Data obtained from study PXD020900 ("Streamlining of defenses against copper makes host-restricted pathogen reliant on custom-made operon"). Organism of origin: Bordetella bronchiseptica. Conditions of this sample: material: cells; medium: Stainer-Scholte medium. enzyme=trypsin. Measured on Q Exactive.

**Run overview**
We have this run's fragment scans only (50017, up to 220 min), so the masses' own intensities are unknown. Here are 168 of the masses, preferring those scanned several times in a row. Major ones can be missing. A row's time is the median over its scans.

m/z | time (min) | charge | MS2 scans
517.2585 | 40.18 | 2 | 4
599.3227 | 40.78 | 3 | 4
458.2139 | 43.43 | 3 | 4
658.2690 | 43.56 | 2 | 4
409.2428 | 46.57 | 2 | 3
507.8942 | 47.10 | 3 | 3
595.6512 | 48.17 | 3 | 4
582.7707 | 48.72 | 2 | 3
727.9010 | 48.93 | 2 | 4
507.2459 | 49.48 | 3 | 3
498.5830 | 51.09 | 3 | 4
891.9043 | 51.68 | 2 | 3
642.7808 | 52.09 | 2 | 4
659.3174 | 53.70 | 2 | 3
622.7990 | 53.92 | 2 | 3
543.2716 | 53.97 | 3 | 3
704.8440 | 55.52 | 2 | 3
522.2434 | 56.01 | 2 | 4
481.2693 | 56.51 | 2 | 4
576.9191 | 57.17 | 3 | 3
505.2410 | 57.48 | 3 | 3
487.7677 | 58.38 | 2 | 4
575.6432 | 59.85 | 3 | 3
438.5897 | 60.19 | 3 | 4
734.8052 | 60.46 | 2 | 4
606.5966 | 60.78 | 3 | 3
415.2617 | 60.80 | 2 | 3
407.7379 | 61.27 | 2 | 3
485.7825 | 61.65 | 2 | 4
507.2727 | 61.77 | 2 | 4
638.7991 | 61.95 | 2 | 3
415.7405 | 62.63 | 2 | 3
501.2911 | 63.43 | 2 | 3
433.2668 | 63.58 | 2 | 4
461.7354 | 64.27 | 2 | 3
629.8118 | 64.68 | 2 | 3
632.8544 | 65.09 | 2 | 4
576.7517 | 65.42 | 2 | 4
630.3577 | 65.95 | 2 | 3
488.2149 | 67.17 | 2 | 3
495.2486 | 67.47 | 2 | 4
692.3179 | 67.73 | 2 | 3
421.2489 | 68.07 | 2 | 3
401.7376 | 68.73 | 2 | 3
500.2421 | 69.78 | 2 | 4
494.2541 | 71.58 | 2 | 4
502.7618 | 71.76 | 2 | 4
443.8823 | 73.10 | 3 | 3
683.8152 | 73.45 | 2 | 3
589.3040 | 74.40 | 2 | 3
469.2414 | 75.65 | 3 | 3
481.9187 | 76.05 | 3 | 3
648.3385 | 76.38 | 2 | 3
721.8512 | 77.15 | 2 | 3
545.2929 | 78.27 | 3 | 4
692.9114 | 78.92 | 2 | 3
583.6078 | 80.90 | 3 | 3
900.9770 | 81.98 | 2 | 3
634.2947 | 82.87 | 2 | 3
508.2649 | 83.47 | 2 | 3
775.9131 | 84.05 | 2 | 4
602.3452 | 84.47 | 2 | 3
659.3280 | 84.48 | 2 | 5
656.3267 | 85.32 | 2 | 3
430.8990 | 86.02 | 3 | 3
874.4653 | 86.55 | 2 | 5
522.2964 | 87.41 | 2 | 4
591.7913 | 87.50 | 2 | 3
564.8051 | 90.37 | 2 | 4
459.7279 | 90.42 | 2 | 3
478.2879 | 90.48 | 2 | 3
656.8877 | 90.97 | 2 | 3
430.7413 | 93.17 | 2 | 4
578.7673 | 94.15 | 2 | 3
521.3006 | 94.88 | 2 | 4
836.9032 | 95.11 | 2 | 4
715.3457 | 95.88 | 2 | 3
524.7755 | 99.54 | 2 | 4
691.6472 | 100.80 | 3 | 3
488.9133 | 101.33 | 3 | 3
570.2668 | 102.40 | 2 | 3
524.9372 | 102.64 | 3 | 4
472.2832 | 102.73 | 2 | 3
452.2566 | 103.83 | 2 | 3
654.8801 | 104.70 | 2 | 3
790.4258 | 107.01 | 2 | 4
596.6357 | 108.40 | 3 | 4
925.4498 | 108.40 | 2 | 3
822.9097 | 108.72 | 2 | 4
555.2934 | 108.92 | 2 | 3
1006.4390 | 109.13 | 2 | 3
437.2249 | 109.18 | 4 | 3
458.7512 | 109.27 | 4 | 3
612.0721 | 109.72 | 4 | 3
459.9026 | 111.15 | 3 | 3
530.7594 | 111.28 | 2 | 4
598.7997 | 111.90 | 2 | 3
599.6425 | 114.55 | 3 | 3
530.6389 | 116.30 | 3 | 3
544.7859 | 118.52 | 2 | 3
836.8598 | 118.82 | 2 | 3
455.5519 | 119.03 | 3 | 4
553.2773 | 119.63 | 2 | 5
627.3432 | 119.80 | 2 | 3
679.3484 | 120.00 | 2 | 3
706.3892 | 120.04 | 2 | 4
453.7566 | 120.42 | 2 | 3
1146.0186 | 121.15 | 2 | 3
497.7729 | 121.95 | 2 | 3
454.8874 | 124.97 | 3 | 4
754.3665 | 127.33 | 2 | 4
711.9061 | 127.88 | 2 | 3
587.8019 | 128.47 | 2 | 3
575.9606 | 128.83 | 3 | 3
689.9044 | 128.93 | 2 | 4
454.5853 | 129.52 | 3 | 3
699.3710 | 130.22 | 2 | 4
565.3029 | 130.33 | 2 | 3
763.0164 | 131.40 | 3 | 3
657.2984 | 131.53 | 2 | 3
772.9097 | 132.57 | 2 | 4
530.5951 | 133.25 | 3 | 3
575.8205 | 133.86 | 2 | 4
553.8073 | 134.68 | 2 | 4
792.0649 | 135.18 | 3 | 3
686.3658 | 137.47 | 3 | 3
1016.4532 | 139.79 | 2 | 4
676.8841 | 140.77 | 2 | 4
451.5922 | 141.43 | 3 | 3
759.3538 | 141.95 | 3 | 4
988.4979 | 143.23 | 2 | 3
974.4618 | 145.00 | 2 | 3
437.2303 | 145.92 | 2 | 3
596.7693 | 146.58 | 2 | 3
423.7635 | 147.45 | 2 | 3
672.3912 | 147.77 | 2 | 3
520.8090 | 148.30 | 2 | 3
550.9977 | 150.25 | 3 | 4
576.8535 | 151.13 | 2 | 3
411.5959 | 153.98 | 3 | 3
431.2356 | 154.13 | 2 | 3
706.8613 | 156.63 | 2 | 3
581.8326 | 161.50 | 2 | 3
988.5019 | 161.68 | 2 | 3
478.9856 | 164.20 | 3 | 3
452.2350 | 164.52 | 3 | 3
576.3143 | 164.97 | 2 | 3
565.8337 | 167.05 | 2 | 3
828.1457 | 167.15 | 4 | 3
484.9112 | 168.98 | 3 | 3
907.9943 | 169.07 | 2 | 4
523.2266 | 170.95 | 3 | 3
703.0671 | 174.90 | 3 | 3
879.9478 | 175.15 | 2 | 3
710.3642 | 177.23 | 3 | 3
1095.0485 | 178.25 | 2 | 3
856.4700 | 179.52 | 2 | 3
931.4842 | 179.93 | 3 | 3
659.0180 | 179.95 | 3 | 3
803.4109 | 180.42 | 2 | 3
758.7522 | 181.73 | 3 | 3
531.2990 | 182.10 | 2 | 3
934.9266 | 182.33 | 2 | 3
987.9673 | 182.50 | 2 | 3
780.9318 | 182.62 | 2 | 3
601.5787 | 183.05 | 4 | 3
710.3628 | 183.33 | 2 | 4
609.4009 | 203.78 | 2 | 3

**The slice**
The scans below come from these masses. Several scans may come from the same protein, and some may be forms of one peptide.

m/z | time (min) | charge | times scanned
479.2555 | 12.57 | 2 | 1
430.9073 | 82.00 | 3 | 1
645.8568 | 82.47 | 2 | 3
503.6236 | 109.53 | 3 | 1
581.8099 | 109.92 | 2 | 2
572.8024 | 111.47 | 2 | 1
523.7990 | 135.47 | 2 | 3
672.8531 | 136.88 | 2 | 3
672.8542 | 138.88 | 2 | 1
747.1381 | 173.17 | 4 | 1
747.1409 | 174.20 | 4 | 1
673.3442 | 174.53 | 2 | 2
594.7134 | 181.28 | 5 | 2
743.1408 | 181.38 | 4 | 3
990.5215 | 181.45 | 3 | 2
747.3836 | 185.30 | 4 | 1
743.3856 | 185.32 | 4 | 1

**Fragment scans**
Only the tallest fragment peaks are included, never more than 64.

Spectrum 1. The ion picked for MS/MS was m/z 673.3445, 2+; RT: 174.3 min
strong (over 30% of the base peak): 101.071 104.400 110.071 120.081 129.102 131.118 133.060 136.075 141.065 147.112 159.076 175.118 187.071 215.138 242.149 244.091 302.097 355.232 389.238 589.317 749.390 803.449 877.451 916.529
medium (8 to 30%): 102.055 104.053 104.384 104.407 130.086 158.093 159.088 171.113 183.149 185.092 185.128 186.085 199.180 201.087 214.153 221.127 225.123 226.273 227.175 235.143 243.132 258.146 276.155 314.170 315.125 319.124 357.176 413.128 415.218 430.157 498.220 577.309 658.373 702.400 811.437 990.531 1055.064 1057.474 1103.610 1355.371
Annotation: 147.112 (y1), 276.155 (y2), 389.238 (y3), 589.317 (y5), 702.400 (y6), 803.449 (y7), 916.529 (y8), 187.071 (b2), 302.097 (b3), 430.157 (b4), 129.102 (y1-18), 130.086 (y1-17), 258.146 (y2-18), 413.128 (b4-17), 159.076 (a2), 314.170 (internal-IAE), 357.176 (internal-DQL), 415.218 (internal-TIAE), 101.071 (Q immonium), 102.055 (E immonium)
Candidate sequences:
1) N(deam)ADQLTIAEIEK | 0.98
Source protein: Dihydrolipoyllysine-residue succinyltransferase component of 2-oxoglutarate dehydrogenase complex (odhB, A0A0H3LYV3)

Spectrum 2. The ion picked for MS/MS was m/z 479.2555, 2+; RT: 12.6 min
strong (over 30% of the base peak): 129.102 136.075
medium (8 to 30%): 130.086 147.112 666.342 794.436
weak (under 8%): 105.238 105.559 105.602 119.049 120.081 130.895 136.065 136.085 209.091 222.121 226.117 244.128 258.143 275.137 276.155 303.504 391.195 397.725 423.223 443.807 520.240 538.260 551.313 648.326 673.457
Annotation: 147.112 (y1), 276.155 (y2), 423.223 (y3), 551.313 (y4), 666.342 (y5), 794.436 (y6), 397.725 (y6(2+)), 129.102 (y1-18), 130.086 (y1-17), 258.143 (y2-18), 648.326 (y5-18), 275.137 (b2-17), 244.128 (internal-KD), 391.195 (internal-DKF), 520.240 (internal-DKFE), 120.081 (F immonium), 136.075 (Y immonium)
Candidate sequences:
1) YKDKFEK | 0.99
Source protein: Dihydrolipoyllysine-residue succinyltransferase component of 2-oxoglutarate dehydrogenase complex (odhB, A0A0H3LYV3)

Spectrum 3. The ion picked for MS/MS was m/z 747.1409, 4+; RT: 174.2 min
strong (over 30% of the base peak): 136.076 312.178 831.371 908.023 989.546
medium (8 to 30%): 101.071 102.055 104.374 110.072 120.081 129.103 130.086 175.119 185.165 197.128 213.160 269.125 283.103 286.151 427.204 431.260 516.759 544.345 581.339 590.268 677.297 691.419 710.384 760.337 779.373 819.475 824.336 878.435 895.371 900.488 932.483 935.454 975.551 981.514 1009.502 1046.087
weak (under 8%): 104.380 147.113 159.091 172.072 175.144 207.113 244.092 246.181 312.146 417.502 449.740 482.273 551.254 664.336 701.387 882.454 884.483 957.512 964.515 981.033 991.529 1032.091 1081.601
Annotation: 175.119 (y1), 312.178 (y2), 427.204 (y3), 590.268 (y4), 677.297 (y5), 824.336 (y6), 895.371 (y7), 932.483 (y15(2+)), 286.151 (b2), 482.273 (b4), 581.339 (b5), 710.384 (b6), 1009.502 (b9), 908.023 (b16(2+)), 989.546 (b17(2+)), 1046.087 (b18(2+)), 1081.601 (b19(2+)), 760.337 (y6-64), 831.371 (y7-64), 269.125 (b2-17), 981.033 (b17-17(2+)), 102.055 (a1), 981.514 (a9), 172.072 (internal-NG), 185.165 (internal-IV-28), 197.128 (internal-PV), 213.160 (internal-IV), 244.092 (internal-EN), 101.071 (Q immonium), 110.072 (H immonium), 136.076 (Y immonium)
Candidate sequences:
1) ERPVVENGQIVIRPINYLAM(ox)SYDHR | 0.99
Source protein: Dihydrolipoyllysine-residue succinyltransferase component of 2-oxoglutarate dehydrogenase complex (odhB, A0A0H3LYV3)

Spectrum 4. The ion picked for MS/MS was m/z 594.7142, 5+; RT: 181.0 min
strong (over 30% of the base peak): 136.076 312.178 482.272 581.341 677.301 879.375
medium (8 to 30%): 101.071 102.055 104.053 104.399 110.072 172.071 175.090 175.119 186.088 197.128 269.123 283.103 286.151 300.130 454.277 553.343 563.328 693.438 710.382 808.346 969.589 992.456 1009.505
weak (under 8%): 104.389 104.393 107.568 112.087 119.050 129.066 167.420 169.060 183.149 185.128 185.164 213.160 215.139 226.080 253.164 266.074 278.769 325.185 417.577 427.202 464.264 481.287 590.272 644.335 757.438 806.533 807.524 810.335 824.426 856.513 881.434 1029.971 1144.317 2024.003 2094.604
Compared with scan 3, this peptide measures about 16.00 Da lighter. The peaks in common include scan 3's b5, b6, b9, y1, y2, y3, y4 and y5. Shifted by that mass: scan 3's y6 to 808.346, y7 to 879.375.
Annotation: 175.119 (y1), 312.178 (y2), 427.202 (y3), 590.272 (y4), 677.301 (y5), 808.346 (y6), 879.375 (y7), 992.456 (y8), 286.151 (b2), 482.272 (b4), 581.341 (b5), 710.382 (b6), 824.426 (b7), 1009.505 (b9), 269.123 (b2-17), 464.264 (b4-18), 563.328 (b5-18), 102.055 (a1), 454.277 (a4), 553.343 (a5), 172.071 (internal-NG), 185.128 (internal-LA), 185.164 (internal-IV-28), 186.088 (internal-GQ), 197.128 (internal-PV), 213.160 (internal-IV), 300.130 (internal-NGQ), 325.185 (internal-PIN), 481.287 (internal-RPIN), 101.071 (Q immonium), 104.053 (M immonium), 110.072 (H immonium), 112.087 (R-17 immonium), 136.076 (Y immonium)
Candidate sequences:
1) ERPVVENGQIVIRPINYLAMSYDHR | 0.99
Source protein: Dihydrolipoyllysine-residue succinyltransferase component of 2-oxoglutarate dehydrogenase complex (odhB, A0A0H3LYV3)

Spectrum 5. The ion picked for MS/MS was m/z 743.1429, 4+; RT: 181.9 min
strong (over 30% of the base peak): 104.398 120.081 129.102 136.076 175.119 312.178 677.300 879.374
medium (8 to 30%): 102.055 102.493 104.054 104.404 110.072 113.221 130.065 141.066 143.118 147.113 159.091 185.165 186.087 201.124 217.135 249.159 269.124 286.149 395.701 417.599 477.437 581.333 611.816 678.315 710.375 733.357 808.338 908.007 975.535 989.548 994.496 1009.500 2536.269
The same neutral mass as scan 4, at another charge. The peaks in common include scan 4's b5, b6, b9, y1, y2, y5, y6 and y7.
Annotation: 175.119 (y1), 312.178 (y2), 677.300 (y5), 808.338 (y6), 879.374 (y7), 286.149 (b2), 581.333 (b5), 710.375 (b6), 1009.500 (b9), 908.007 (b16(2+)), 989.548 (b17(2+)), 269.124 (b2-17), 102.055 (a1), 186.087 (internal-GQ), 104.054 (M immonium), 110.072 (H immonium), 136.076 (Y immonium)
Candidate sequences:
1) ERPVVENGQIVIRPINYLAMSYDHR | 0.90
Source protein: Dihydrolipoyllysine-residue succinyltransferase component of 2-oxoglutarate dehydrogenase complex (odhB, A0A0H3LYV3)

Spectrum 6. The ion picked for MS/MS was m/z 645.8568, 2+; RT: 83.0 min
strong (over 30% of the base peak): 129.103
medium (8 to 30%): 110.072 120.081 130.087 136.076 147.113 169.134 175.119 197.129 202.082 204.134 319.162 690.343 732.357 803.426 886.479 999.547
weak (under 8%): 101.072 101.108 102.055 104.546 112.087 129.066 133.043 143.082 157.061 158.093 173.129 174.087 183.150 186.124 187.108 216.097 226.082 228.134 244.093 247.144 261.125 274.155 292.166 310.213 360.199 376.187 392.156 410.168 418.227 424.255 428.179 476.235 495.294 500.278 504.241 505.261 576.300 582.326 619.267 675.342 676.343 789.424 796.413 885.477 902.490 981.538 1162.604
Annotation: 147.113 (y1), 204.134 (y2), 319.162 (y3), 418.227 (y4), 505.261 (y5), 576.300 (y6), 690.343 (y7), 803.426 (y8), 902.490 (y9), 999.547 (y10), 500.278 (y10(2+)), 1162.604 (y11), 292.166 (b2), 129.103 (y1-18), 130.087 (y1-17), 186.124 (y2-18), 187.108 (y2-17), 885.477 (y9-17), 981.538 (y10-18), 274.155 (b2-18), 101.108 (a1), 310.213 (internal-PVL), 424.255 (internal-PVLN), 495.294 (internal-PVLNA), 582.326 (internal-PVLNAS), 136.076 (Y immonium)
Candidate sequences:
1) KYPVLNASVDGK | 0.99
Source protein: Dihydrolipoyllysine-residue succinyltransferase component of 2-oxoglutarate dehydrogenase complex (odhB, A0A0H3LYV3)

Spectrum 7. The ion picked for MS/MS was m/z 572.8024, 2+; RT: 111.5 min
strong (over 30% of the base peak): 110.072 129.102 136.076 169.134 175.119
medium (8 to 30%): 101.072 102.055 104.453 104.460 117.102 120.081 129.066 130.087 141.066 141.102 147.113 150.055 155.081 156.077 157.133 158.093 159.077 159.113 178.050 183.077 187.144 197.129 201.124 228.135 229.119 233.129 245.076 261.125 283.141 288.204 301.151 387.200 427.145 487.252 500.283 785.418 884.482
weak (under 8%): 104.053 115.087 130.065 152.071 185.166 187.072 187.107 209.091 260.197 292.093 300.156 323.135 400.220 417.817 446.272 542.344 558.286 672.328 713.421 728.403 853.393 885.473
Annotation: 147.113 (y1), 301.151 (y3), 400.220 (y4), 487.252 (y5), 558.286 (y6), 672.328 (y7), 785.418 (y8), 884.482 (y9), 261.125 (b2), 129.102 (y1-18), 130.087 (y1-17), 187.107 (y2-17), 283.141 (y3-18), 233.129 (a2), 136.076 (Y immonium)
Candidate sequences:
1) YPVLNASVD(-h2o)GK | 0.90
Source protein: Dihydrolipoyllysine-residue succinyltransferase component of 2-oxoglutarate dehydrogenase complex (odhB, A0A0H3LYV3)

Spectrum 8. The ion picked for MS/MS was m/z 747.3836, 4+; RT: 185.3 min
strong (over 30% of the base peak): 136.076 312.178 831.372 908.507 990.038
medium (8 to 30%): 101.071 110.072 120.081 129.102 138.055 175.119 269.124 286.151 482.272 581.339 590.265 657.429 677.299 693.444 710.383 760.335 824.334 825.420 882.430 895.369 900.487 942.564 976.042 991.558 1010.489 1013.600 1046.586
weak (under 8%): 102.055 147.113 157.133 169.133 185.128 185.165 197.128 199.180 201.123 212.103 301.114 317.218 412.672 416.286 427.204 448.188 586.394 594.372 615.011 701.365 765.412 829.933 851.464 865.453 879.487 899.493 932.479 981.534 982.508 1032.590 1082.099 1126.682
Relative to scan 3, this peptide measures about 0.97 Da heavier. The peaks in common include scan 3's y1, y2, y3, y4, y5, y6, y7 and y15(2+). Moved by the same mass, divided by the ion's charge: scan 3's b9 to 1010.489, b16(2+) to 908.507, b17(2+) to 990.038, b18(2+) to 1046.586, b19(2+) to 1082.099.
Annotation: 175.119 (y1), 312.178 (y2), 427.204 (y3), 590.265 (y4), 677.299 (y5), 824.334 (y6), 412.672 (y6(2+)), 895.369 (y7), 448.188 (y7(2+)), 932.479 (y15(2+)), 286.151 (b2), 482.272 (b4), 581.339 (b5), 710.383 (b6), 882.430 (b8), 1010.489 (b9), 908.507 (b16(2+)), 990.038 (b17(2+)), 1046.586 (b18(2+)), 1082.099 (b19(2+)), 760.335 (y6-64), 831.372 (y7-64), 269.124 (b2-17), 899.493 (b16-18(2+)), 102.055 (a1), 157.133 (internal-LA-28), 169.133 (internal-PV-28), 185.128 (internal-LA), 197.128 (internal-PV), 301.114 (internal-N(deam)GQ), 101.071 (Q immonium), 110.072 (H immonium), 136.076 (Y immonium)
Candidate sequences:
1) ERPVVEN(deam)GQIVIRPINYLAM(ox)SYDHR | 0.98
Source protein: Dihydrolipoyllysine-residue succinyltransferase component of 2-oxoglutarate dehydrogenase complex (odhB, A0A0H3LYV3)

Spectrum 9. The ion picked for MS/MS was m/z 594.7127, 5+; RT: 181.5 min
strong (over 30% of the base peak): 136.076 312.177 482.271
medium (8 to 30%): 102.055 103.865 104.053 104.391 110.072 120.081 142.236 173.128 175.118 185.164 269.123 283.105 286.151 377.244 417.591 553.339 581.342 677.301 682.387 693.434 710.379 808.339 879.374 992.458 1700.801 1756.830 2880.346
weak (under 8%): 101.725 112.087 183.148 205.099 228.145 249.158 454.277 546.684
The same precursor as scan 4. Shared peaks include that scan's b5, b6, y1, y2, y5, y6, y7 and y8.
Annotation: 175.118 (y1), 312.177 (y2), 677.301 (y5), 808.339 (y6), 879.374 (y7), 992.458 (y8), 286.151 (b2), 482.271 (b4), 581.342 (b5), 710.379 (b6), 205.099 (y3-18(2+)), 269.123 (b2-17), 102.055 (a1), 454.277 (a4), 682.387 (a6), 104.053 (M immonium), 110.072 (H immonium), 112.087 (R-17 immonium), 136.076 (Y immonium)
Candidate sequences:
1) ERPVVENGQIVIRPINYLAMSYDHR | 0.90
Source protein: Dihydrolipoyllysine-residue succinyltransferase component of 2-oxoglutarate dehydrogenase complex (odhB, A0A0H3LYV3)

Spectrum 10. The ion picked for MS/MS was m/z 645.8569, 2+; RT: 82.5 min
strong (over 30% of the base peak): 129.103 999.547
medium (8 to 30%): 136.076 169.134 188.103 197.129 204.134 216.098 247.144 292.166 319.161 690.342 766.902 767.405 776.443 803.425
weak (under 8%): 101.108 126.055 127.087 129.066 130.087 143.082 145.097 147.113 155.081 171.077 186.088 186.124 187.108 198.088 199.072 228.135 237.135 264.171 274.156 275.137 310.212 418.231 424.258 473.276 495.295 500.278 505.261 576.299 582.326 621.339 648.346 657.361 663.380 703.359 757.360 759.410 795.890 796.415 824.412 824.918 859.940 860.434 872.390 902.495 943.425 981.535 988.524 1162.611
The same precursor as scan 6. Shared peaks include scan 6's y5, y6, y7, y8, y9, y10, y10(2+) and y11.
Annotation: 147.113 (y1), 204.134 (y2), 319.161 (y3), 418.231 (y4), 505.261 (y5), 576.299 (y6), 690.342 (y7), 803.425 (y8), 902.495 (y9), 999.547 (y10), 500.278 (y10(2+)), 1162.611 (y11), 292.166 (b2), 129.103 (y1-18), 130.087 (y1-17), 186.124 (y2-18), 187.108 (y2-17), 981.535 (y10-18), 274.156 (b2-18), 275.137 (b2-17), 101.108 (a1), 264.171 (a2), 310.212 (internal-PVL), 424.258 (internal-PVLN), 473.276 (internal-YPVL), 495.295 (internal-PVLNA), 582.326 (internal-PVLNAS), 136.076 (Y immonium)
Candidate sequences:
1) KYPVLNASVDGK | 0.99
Source protein: Dihydrolipoyllysine-residue succinyltransferase component of 2-oxoglutarate dehydrogenase complex (odhB, A0A0H3LYV3)

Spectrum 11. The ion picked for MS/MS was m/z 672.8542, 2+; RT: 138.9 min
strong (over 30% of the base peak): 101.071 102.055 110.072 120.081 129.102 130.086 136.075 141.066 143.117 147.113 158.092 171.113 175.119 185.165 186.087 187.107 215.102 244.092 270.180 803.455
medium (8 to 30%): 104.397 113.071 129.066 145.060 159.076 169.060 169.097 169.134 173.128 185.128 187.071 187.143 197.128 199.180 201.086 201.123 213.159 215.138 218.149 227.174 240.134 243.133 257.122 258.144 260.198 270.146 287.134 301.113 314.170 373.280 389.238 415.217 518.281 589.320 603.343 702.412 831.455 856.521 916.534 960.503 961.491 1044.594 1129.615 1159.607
Against scan 1, this peptide measures about 0.98 Da lighter. The peaks in common include that scan's y1, y3, y5, y6, y7 and y8. Shifted by that mass: scan 1's b2 to 186.087, b3 to 301.113.
Annotation: 147.113 (y1), 389.238 (y3), 518.281 (y4), 589.320 (y5), 702.412 (y6), 803.455 (y7), 916.534 (y8), 1044.594 (y9), 1159.607 (y10), 186.087 (b2), 301.113 (b3), 129.102 (y1-18), 130.086 (y1-17), 258.144 (y2-18), 169.060 (b2-17), 158.092 (a2), 314.170 (internal-IAE), 415.217 (internal-TIAE), 101.071 (Q immonium), 102.055 (E immonium)
Candidate sequences:
1) NADQLTIAEIEK | 0.99
Source protein: Dihydrolipoyllysine-residue succinyltransferase component of 2-oxoglutarate dehydrogenase complex (odhB, A0A0H3LYV3)

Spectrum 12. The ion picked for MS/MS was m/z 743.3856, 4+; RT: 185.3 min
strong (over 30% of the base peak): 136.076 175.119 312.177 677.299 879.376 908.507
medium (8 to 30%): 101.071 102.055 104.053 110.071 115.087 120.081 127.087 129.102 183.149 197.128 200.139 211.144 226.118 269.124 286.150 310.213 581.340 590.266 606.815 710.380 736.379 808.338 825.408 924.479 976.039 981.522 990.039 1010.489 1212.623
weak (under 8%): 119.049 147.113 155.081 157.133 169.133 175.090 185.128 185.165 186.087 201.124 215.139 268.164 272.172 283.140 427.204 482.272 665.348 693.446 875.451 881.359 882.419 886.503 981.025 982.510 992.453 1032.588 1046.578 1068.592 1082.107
Relative to scan 5, this peptide measures about 0.97 Da heavier. Shared peaks include scan 5's b2, b5, b6, y1, y2, y5, y6 and y7. Moved by the same mass, divided by the ion's charge: that scan's b9 to 1010.489, b16(2+) to 908.507, b17(2+) to 990.039.
Annotation: 175.119 (y1), 312.177 (y2), 427.204 (y3), 590.266 (y4), 677.299 (y5), 808.338 (y6), 879.376 (y7), 992.453 (y8), 924.479 (y15(2+)), 981.025 (y16(2+)), 286.150 (b2), 482.272 (b4), 581.340 (b5), 710.380 (b6), 825.408 (b7), 1010.489 (b9), 908.507 (b16(2+)), 990.039 (b17(2+)), 1046.578 (b18(2+)), 1082.107 (b19(2+)), 269.124 (b2-17), 981.522 (b17-17(2+)), 102.055 (a1), 157.133 (internal-LA-28), 169.133 (internal-PV-28), 183.149 (internal-PI-28), 185.128 (internal-LA), 186.087 (internal-GQ), 197.128 (internal-PV), 211.144 (internal-PI), 101.071 (Q immonium), 104.053 (M immonium), 110.071 (H immonium), 136.076 (Y immonium)
Candidate sequences:
1) ERPVVEN(deam)GQIVIRPINYLAMSYDHR | 0.98
Source protein: Dihydrolipoyllysine-residue succinyltransferase component of 2-oxoglutarate dehydrogenase complex (odhB, A0A0H3LYV3)

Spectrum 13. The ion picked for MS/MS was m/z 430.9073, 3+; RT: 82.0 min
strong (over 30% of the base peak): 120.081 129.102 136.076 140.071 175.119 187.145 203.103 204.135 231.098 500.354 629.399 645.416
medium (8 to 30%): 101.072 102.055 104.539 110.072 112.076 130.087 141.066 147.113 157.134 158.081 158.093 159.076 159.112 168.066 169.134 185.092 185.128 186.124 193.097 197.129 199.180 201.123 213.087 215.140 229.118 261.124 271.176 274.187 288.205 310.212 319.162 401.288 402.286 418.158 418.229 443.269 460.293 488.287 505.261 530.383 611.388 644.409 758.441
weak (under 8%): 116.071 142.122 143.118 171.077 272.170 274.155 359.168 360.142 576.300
The same neutral mass as scan 10, in a different charge state and at about the same time. Recurring here: scan 10's y1, y2, y3, y4, y5 and y6.
Annotation: 147.113 (y1), 204.135 (y2), 319.162 (y3), 418.229 (y4), 505.261 (y5), 576.300 (y6), 488.287 (b4), 129.102 (y1-18), 130.087 (y1-17), 186.124 (y2-18), 274.155 (b2-18), 460.293 (a4), 136.076 (Y immonium)
Candidate sequences:
1) KYPVLNASVDGK | 0.90
Source protein: Dihydrolipoyllysine-residue succinyltransferase component of 2-oxoglutarate dehydrogenase complex (odhB, A0A0H3LYV3)
Apparently also in the isolation window: TEEVLLR (2+, m/z 430.25): 175.119 (y1), 231.098 (b2), 288.205 (y2), 360.142 (b3), 401.288 (y3), 500.354 (y4), 629.399 (y5), 758.441 (y6)

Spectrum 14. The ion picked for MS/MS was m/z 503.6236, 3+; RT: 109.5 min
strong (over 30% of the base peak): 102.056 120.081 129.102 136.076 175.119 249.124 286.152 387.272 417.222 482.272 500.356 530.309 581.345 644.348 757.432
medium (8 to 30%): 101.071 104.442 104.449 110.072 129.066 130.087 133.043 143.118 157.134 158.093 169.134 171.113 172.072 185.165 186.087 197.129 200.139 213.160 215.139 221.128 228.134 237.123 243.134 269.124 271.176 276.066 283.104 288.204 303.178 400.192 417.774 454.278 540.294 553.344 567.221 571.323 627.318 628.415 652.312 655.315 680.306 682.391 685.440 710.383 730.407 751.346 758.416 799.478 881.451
Against scan 9, this peptide measures about 1460.68 Da lighter. The peaks in common include that scan's b2, b4, b5, b6 and y1.
Annotation: 175.119 (y1), 288.204 (y2), 387.272 (y3), 500.356 (y4), 628.415 (y5), 685.440 (y6), 799.478 (y7), 286.152 (b2), 482.272 (b4), 581.345 (b5), 710.383 (b6), 881.451 (b8), 158.093 (y1-17), 271.176 (y2-17), 269.124 (b2-17), 102.056 (a1), 454.278 (a4), 553.344 (a5), 682.391 (a6), 101.071 (Q immonium)
Candidate sequences:
1) ERPVVENGQIVIR | 0.99
Source protein: Dihydrolipoyllysine-residue succinyltransferase component of 2-oxoglutarate dehydrogenase complex (odhB, A0A0H3LYV3)

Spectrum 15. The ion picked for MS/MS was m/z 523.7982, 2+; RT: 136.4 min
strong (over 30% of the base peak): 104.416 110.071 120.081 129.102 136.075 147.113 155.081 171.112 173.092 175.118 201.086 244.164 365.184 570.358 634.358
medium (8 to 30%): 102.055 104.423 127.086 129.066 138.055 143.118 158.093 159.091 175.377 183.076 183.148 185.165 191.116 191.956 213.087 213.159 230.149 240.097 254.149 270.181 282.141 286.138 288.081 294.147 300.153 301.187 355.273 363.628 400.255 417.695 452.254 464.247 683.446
Annotation: 147.113 (y1), 294.147 (y2), 365.184 (y3), 464.247 (y4), 634.358 (y6), 201.086 (b2), 300.153 (b3), 129.102 (y1-18), 230.149 (y2-64), 301.187 (y3-64), 400.255 (y4-64), 570.358 (y6-64), 683.446 (y7-64), 183.076 (b2-18), 282.141 (b3-18), 452.254 (b5-18), 102.055 (a1), 173.092 (a2), 270.181 (internal-VLG)
Candidate sequences:
1) EAVLGLVAM(ox)K | 0.99
Source protein: Dihydrolipoyllysine-residue succinyltransferase component of 2-oxoglutarate dehydrogenase complex (odhB, A0A0H3LYV3)

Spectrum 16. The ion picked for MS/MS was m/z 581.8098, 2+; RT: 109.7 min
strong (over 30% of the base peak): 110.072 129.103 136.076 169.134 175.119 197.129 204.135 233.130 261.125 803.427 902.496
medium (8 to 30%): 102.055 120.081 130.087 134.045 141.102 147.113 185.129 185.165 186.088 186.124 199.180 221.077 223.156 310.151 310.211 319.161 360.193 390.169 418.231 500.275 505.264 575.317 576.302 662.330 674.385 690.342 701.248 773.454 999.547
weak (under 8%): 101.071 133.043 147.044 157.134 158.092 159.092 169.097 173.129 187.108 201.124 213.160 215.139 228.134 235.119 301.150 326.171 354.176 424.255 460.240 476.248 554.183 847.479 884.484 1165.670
Compared with scan 7, this peptide measures about 18.01 Da heavier. Recurring here: that scan's b2 and y1. Shifted by that mass: scan 7's y3 to 319.161, y4 to 418.231, y5 to 505.264, y6 to 576.302, y7 to 690.342.
Annotation: 147.113 (y1), 204.135 (y2), 319.161 (y3), 418.231 (y4), 505.264 (y5), 576.302 (y6), 690.342 (y7), 803.427 (y8), 902.496 (y9), 999.547 (y10), 500.275 (y10(2+)), 261.125 (b2), 360.193 (b3), 129.103 (y1-18), 130.087 (y1-17), 186.124 (y2-18), 187.108 (y2-17), 301.150 (y3-18), 884.484 (y9-18), 233.130 (a2), 158.092 (internal-NA-28), 169.134 (internal-PV-28), 185.165 (internal-VL-28), 186.088 (internal-NA), 197.129 (internal-PV), 213.160 (internal-VL), 228.134 (internal-LN), 310.211 (internal-PVL), 424.255 (internal-PVLN), 136.076 (Y immonium)
Candidate sequences:
1) YPVLNASVDGK | 0.99
Source protein: Dihydrolipoyllysine-residue succinyltransferase component of 2-oxoglutarate dehydrogenase complex (odhB, A0A0H3LYV3)

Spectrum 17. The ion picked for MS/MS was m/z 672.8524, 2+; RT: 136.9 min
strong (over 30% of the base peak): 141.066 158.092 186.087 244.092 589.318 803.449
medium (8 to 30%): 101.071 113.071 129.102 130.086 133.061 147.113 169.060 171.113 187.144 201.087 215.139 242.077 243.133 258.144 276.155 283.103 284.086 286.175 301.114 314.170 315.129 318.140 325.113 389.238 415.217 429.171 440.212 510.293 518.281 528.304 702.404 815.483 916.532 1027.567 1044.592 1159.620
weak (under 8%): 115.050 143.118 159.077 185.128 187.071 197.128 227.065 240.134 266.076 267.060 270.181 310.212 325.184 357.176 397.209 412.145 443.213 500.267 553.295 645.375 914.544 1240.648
Same precursor as scan 11, but 2 min earlier. Shared peaks include scan 11's y3, y4, y5, y6, y7, y8, y9 and y10.
Annotation: 147.113 (y1), 276.155 (y2), 389.238 (y3), 518.281 (y4), 589.318 (y5), 702.404 (y6), 803.449 (y7), 916.532 (y8), 1044.592 (y9), 1159.620 (y10), 186.087 (b2), 301.114 (b3), 429.171 (b4), 129.102 (y1-18), 130.086 (y1-17), 258.144 (y2-18), 500.267 (y4-18), 1027.567 (y9-17), 169.060 (b2-17), 283.103 (b3-18), 284.086 (b3-17), 412.145 (b4-17), 158.092 (a2), 159.077 (internal-AD-28), 185.128 (internal-IA), 187.071 (internal-AD), 187.144 (internal-LT-28), 197.128 (internal-LT-18), 201.087 (internal-AE), 215.139 (internal-LT), 243.133 (internal-EI), 244.092 (internal-DQ), 286.175 (internal-TIA), 314.170 (internal-IAE), 315.129 (internal-ADQ), 357.176 (internal-DQL), 415.217 (internal-TIAE), 443.213 (internal-AEIE), 101.071 (Q immonium)
Candidate sequences:
1) NADQLTIAEIEK | 0.99
Source protein: Dihydrolipoyllysine-residue succinyltransferase component of 2-oxoglutarate dehydrogenase complex (odhB, A0A0H3LYV3)

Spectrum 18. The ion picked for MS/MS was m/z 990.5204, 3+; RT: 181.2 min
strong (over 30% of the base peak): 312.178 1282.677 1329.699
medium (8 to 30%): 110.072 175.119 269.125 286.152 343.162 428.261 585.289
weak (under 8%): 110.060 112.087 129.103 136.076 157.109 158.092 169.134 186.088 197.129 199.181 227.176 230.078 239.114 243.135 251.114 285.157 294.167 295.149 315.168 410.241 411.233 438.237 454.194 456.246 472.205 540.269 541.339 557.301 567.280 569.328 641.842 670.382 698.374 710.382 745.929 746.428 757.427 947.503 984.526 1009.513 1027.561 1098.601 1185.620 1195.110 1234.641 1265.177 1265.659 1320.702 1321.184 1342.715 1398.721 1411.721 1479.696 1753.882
Same neutral mass as scan 5, at another charge. Shared peaks include that scan's b2, b6, b9, y1 and y2.
Annotation: 175.119 (y1), 312.178 (y2), 1479.696 (y12), 1195.110 (y20(2+)), 1342.715 (y23(2+)), 947.503 (y24(3+)), 286.152 (b2), 710.382 (b6), 1009.513 (b9), 745.929 (b13(2+)), 1329.699 (b23(2+)), 157.109 (y1-18), 158.092 (y1-17), 294.167 (y2-18), 295.149 (y2-17), 269.125 (b2-17), 1320.702 (b23-18(2+)), 1321.184 (b23-17(2+)), 984.526 (precursor-18(3+)), 169.134 (internal-PV-28), 186.088 (internal-GQ), 197.129 (internal-PV), 343.162 (internal-VEN), 110.072 (H immonium), 112.087 (R-17 immonium), 136.076 (Y immonium), 746.428 (b13(2+) iso1)
Candidate sequences:
1) ERPVVENGQIVIRPINYLAMSYDHR | 0.90
Source protein: Dihydrolipoyllysine-residue succinyltransferase component of 2-oxoglutarate dehydrogenase complex (odhB, A0A0H3LYV3)
Apparently also in the isolation window: IIGGDLEPSAGNVSLEPGVR (2+, m/z 990.52): 227.176 (b2), 428.261 (y4), 456.246 (b5), 557.301 (y5), 569.328 (b6), 698.374 (b7), 757.427 (y7), 1027.561 (y10), 1185.620 (y12), 1282.677 (y13), 1411.721 (y14), 1753.882 (y18)

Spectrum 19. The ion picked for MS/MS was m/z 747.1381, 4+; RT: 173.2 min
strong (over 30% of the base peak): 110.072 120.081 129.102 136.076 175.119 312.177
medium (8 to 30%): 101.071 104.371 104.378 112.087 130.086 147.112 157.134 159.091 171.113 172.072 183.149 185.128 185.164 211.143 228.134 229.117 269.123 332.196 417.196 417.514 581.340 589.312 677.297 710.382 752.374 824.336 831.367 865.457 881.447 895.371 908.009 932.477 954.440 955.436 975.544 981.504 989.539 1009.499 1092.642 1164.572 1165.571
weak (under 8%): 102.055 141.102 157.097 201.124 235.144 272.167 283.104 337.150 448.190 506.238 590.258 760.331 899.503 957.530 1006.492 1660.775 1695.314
Same precursor as scan 3. Shared peaks include that scan's b16(2+), b17(2+), y1, y2, y5, y6, y7 and y15(2+).
Annotation: 175.119 (y1), 312.177 (y2), 677.297 (y5), 824.336 (y6), 895.371 (y7), 448.190 (y7(2+)), 932.477 (y15(2+)), 581.340 (b5), 710.382 (b6), 881.447 (b8), 1009.499 (b9), 908.009 (b16(2+)), 989.539 (b17(2+)), 760.331 (y6-64), 269.123 (b2-17), 899.503 (b16-17(2+)), 102.055 (a1), 981.504 (a9), 157.134 (internal-LA-28), 172.072 (internal-NG), 183.149 (internal-PI-28), 185.128 (internal-LA), 201.124 (internal-VE-28), 211.143 (internal-PI), 228.134 (internal-IN), 229.117 (internal-VE), 101.071 (Q immonium), 110.072 (H immonium), 112.087 (R-17 immonium), 136.076 (Y immonium)
Candidate sequences:
1) ERPVVENGQIVIRPINYLAM(ox)SYDHR | 0.99
Source protein: Dihydrolipoyllysine-residue succinyltransferase component of 2-oxoglutarate dehydrogenase complex (odhB, A0A0H3LYV3)

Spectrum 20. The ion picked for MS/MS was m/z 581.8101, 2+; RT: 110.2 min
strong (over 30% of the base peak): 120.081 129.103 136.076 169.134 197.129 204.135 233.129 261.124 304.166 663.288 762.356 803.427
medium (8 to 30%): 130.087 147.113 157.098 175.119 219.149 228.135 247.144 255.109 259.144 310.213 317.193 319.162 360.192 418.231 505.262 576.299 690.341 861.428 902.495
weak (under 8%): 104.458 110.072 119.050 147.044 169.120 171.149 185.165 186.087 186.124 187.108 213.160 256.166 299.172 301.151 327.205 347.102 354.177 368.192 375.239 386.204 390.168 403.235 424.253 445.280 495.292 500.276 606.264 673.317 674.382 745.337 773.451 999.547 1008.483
Same precursor as scan 16. Shared peaks include that scan's y4, y5, y6, y7, y8, y9, y10 and y10(2+).
Annotation: 147.113 (y1), 204.135 (y2), 319.162 (y3), 418.231 (y4), 505.262 (y5), 576.299 (y6), 690.341 (y7), 803.427 (y8), 902.495 (y9), 999.547 (y10), 500.276 (y10(2+)), 261.124 (b2), 360.192 (b3), 129.103 (y1-18), 130.087 (y1-17), 186.124 (y2-18), 187.108 (y2-17), 301.151 (y3-18), 673.317 (y7-17), 233.129 (a2), 299.172 (internal-LNA), 310.213 (internal-PVL), 327.205 (internal-VLN), 386.204 (internal-LNAS), 424.253 (internal-PVLN), 495.292 (internal-PVLNA), 136.076 (Y immonium)
Candidate sequences:
1) YPVLNASVDGK | 0.99
Source protein: Dihydrolipoyllysine-residue succinyltransferase component of 2-oxoglutarate dehydrogenase complex (odhB, A0A0H3LYV3)
Apparently also in the isolation window: GVFVVGC(cam)EAAR (2+, m/z 582.80): 157.098 (b2), 175.119 (y1), 304.166 (b3), 317.193 (y3), 403.235 (b4), 606.264 (y5), 663.288 (y6), 762.356 (y7), 861.428 (y8)

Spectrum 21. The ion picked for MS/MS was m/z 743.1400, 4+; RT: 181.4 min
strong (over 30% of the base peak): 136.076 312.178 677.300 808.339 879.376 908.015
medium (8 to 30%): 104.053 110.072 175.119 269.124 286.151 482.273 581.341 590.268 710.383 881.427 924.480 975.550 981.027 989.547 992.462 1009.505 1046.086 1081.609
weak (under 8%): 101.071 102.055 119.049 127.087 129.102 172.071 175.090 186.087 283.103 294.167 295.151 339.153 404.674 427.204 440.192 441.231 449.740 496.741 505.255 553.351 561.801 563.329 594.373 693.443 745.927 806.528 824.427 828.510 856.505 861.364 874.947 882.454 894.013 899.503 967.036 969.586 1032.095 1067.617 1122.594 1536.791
The same neutral mass as scan 4, at another charge and at about the same time. The peaks in common include that scan's y1, y2, y3, y4, y5, y6, y7 and y8.
Annotation: 175.119 (y1), 312.178 (y2), 427.204 (y3), 590.268 (y4), 677.300 (y5), 339.153 (y5(2+)), 808.339 (y6), 404.674 (y6(2+)), 879.376 (y7), 440.192 (y7(2+)), 992.462 (y8), 874.947 (y14(2+)), 924.480 (y15(2+)), 981.027 (y16(2+)), 286.151 (b2), 482.273 (b4), 581.341 (b5), 710.383 (b6), 824.427 (b7), 441.231 (b8(2+)), 1009.505 (b9), 505.255 (b9(2+)), 1122.594 (b10), 561.801 (b10(2+)), 745.927 (b13(2+)), 908.015 (b16(2+)), 989.547 (b17(2+)), 1046.086 (b18(2+)), 1081.609 (b19(2+)), 294.167 (y2-18), 295.151 (y2-17), 861.364 (y7-18), 269.124 (b2-17), 563.329 (b5-18), 899.503 (b16-17(2+)), 102.055 (a1), 172.071 (internal-NG), 186.087 (internal-GQ), 101.071 (Q immonium), 104.053 (M immonium), 110.072 (H immonium), 136.076 (Y immonium)
Candidate sequences:
1) ERPVVENGQIVIRPINYLAMSYDHR | 0.99
Source protein: Dihydrolipoyllysine-residue succinyltransferase component of 2-oxoglutarate dehydrogenase complex (odhB, A0A0H3LYV3)

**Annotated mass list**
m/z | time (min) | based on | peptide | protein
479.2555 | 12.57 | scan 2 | YKDKFEK | odhB
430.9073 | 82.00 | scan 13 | KYPVLNASVDGK | odhB
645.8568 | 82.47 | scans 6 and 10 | KYPVLNASVDGK | odhB
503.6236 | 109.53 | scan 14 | ERPVVENGQIVIR | odhB
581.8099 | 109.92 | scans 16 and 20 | YPVLNASVDGK | odhB
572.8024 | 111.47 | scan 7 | YPVLNASVD(-h2o)GK | odhB
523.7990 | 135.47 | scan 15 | EAVLGLVAM(ox)K | odhB
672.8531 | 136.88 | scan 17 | NADQLTIAEIEK | odhB
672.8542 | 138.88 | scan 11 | NADQLTIAEIEK | odhB
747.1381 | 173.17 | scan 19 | ERPVVENGQIVIRPINYLAM(ox)SYDHR | odhB
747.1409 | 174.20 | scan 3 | ERPVVENGQIVIRPINYLAM(ox)SYDHR | odhB
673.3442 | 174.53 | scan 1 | N(deam)ADQLTIAEIEK | odhB
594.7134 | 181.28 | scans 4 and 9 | ERPVVENGQIVIRPINYLAMSYDHR | odhB
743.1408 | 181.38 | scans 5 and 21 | ERPVVENGQIVIRPINYLAMSYDHR | odhB
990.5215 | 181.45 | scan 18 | ERPVVENGQIVIRPINYLAMSYDHR | odhB
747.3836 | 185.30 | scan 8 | ERPVVEN(deam)GQIVIRPINYLAM(ox)SYDHR | odhB
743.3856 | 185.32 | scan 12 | ERPVVEN(deam)GQIVIRPINYLAMSYDHR | odhB

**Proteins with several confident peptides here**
- Scans 1, 2, 3, 4, 5, 6, 7, 8, 9, 10, 11, 12, 13, 14, 15, 16, 17, 18, 19, 20 and 21: 7 peptides of Dihydrolipoyllysine-residue succinyltransferase component of 2-oxoglutarate dehydrogenase complex (odhB, A0A0H3LYV3). These scans cover residues 221-227, 249-260, 287-298, 354-378 and 384-393 of its 406 residues.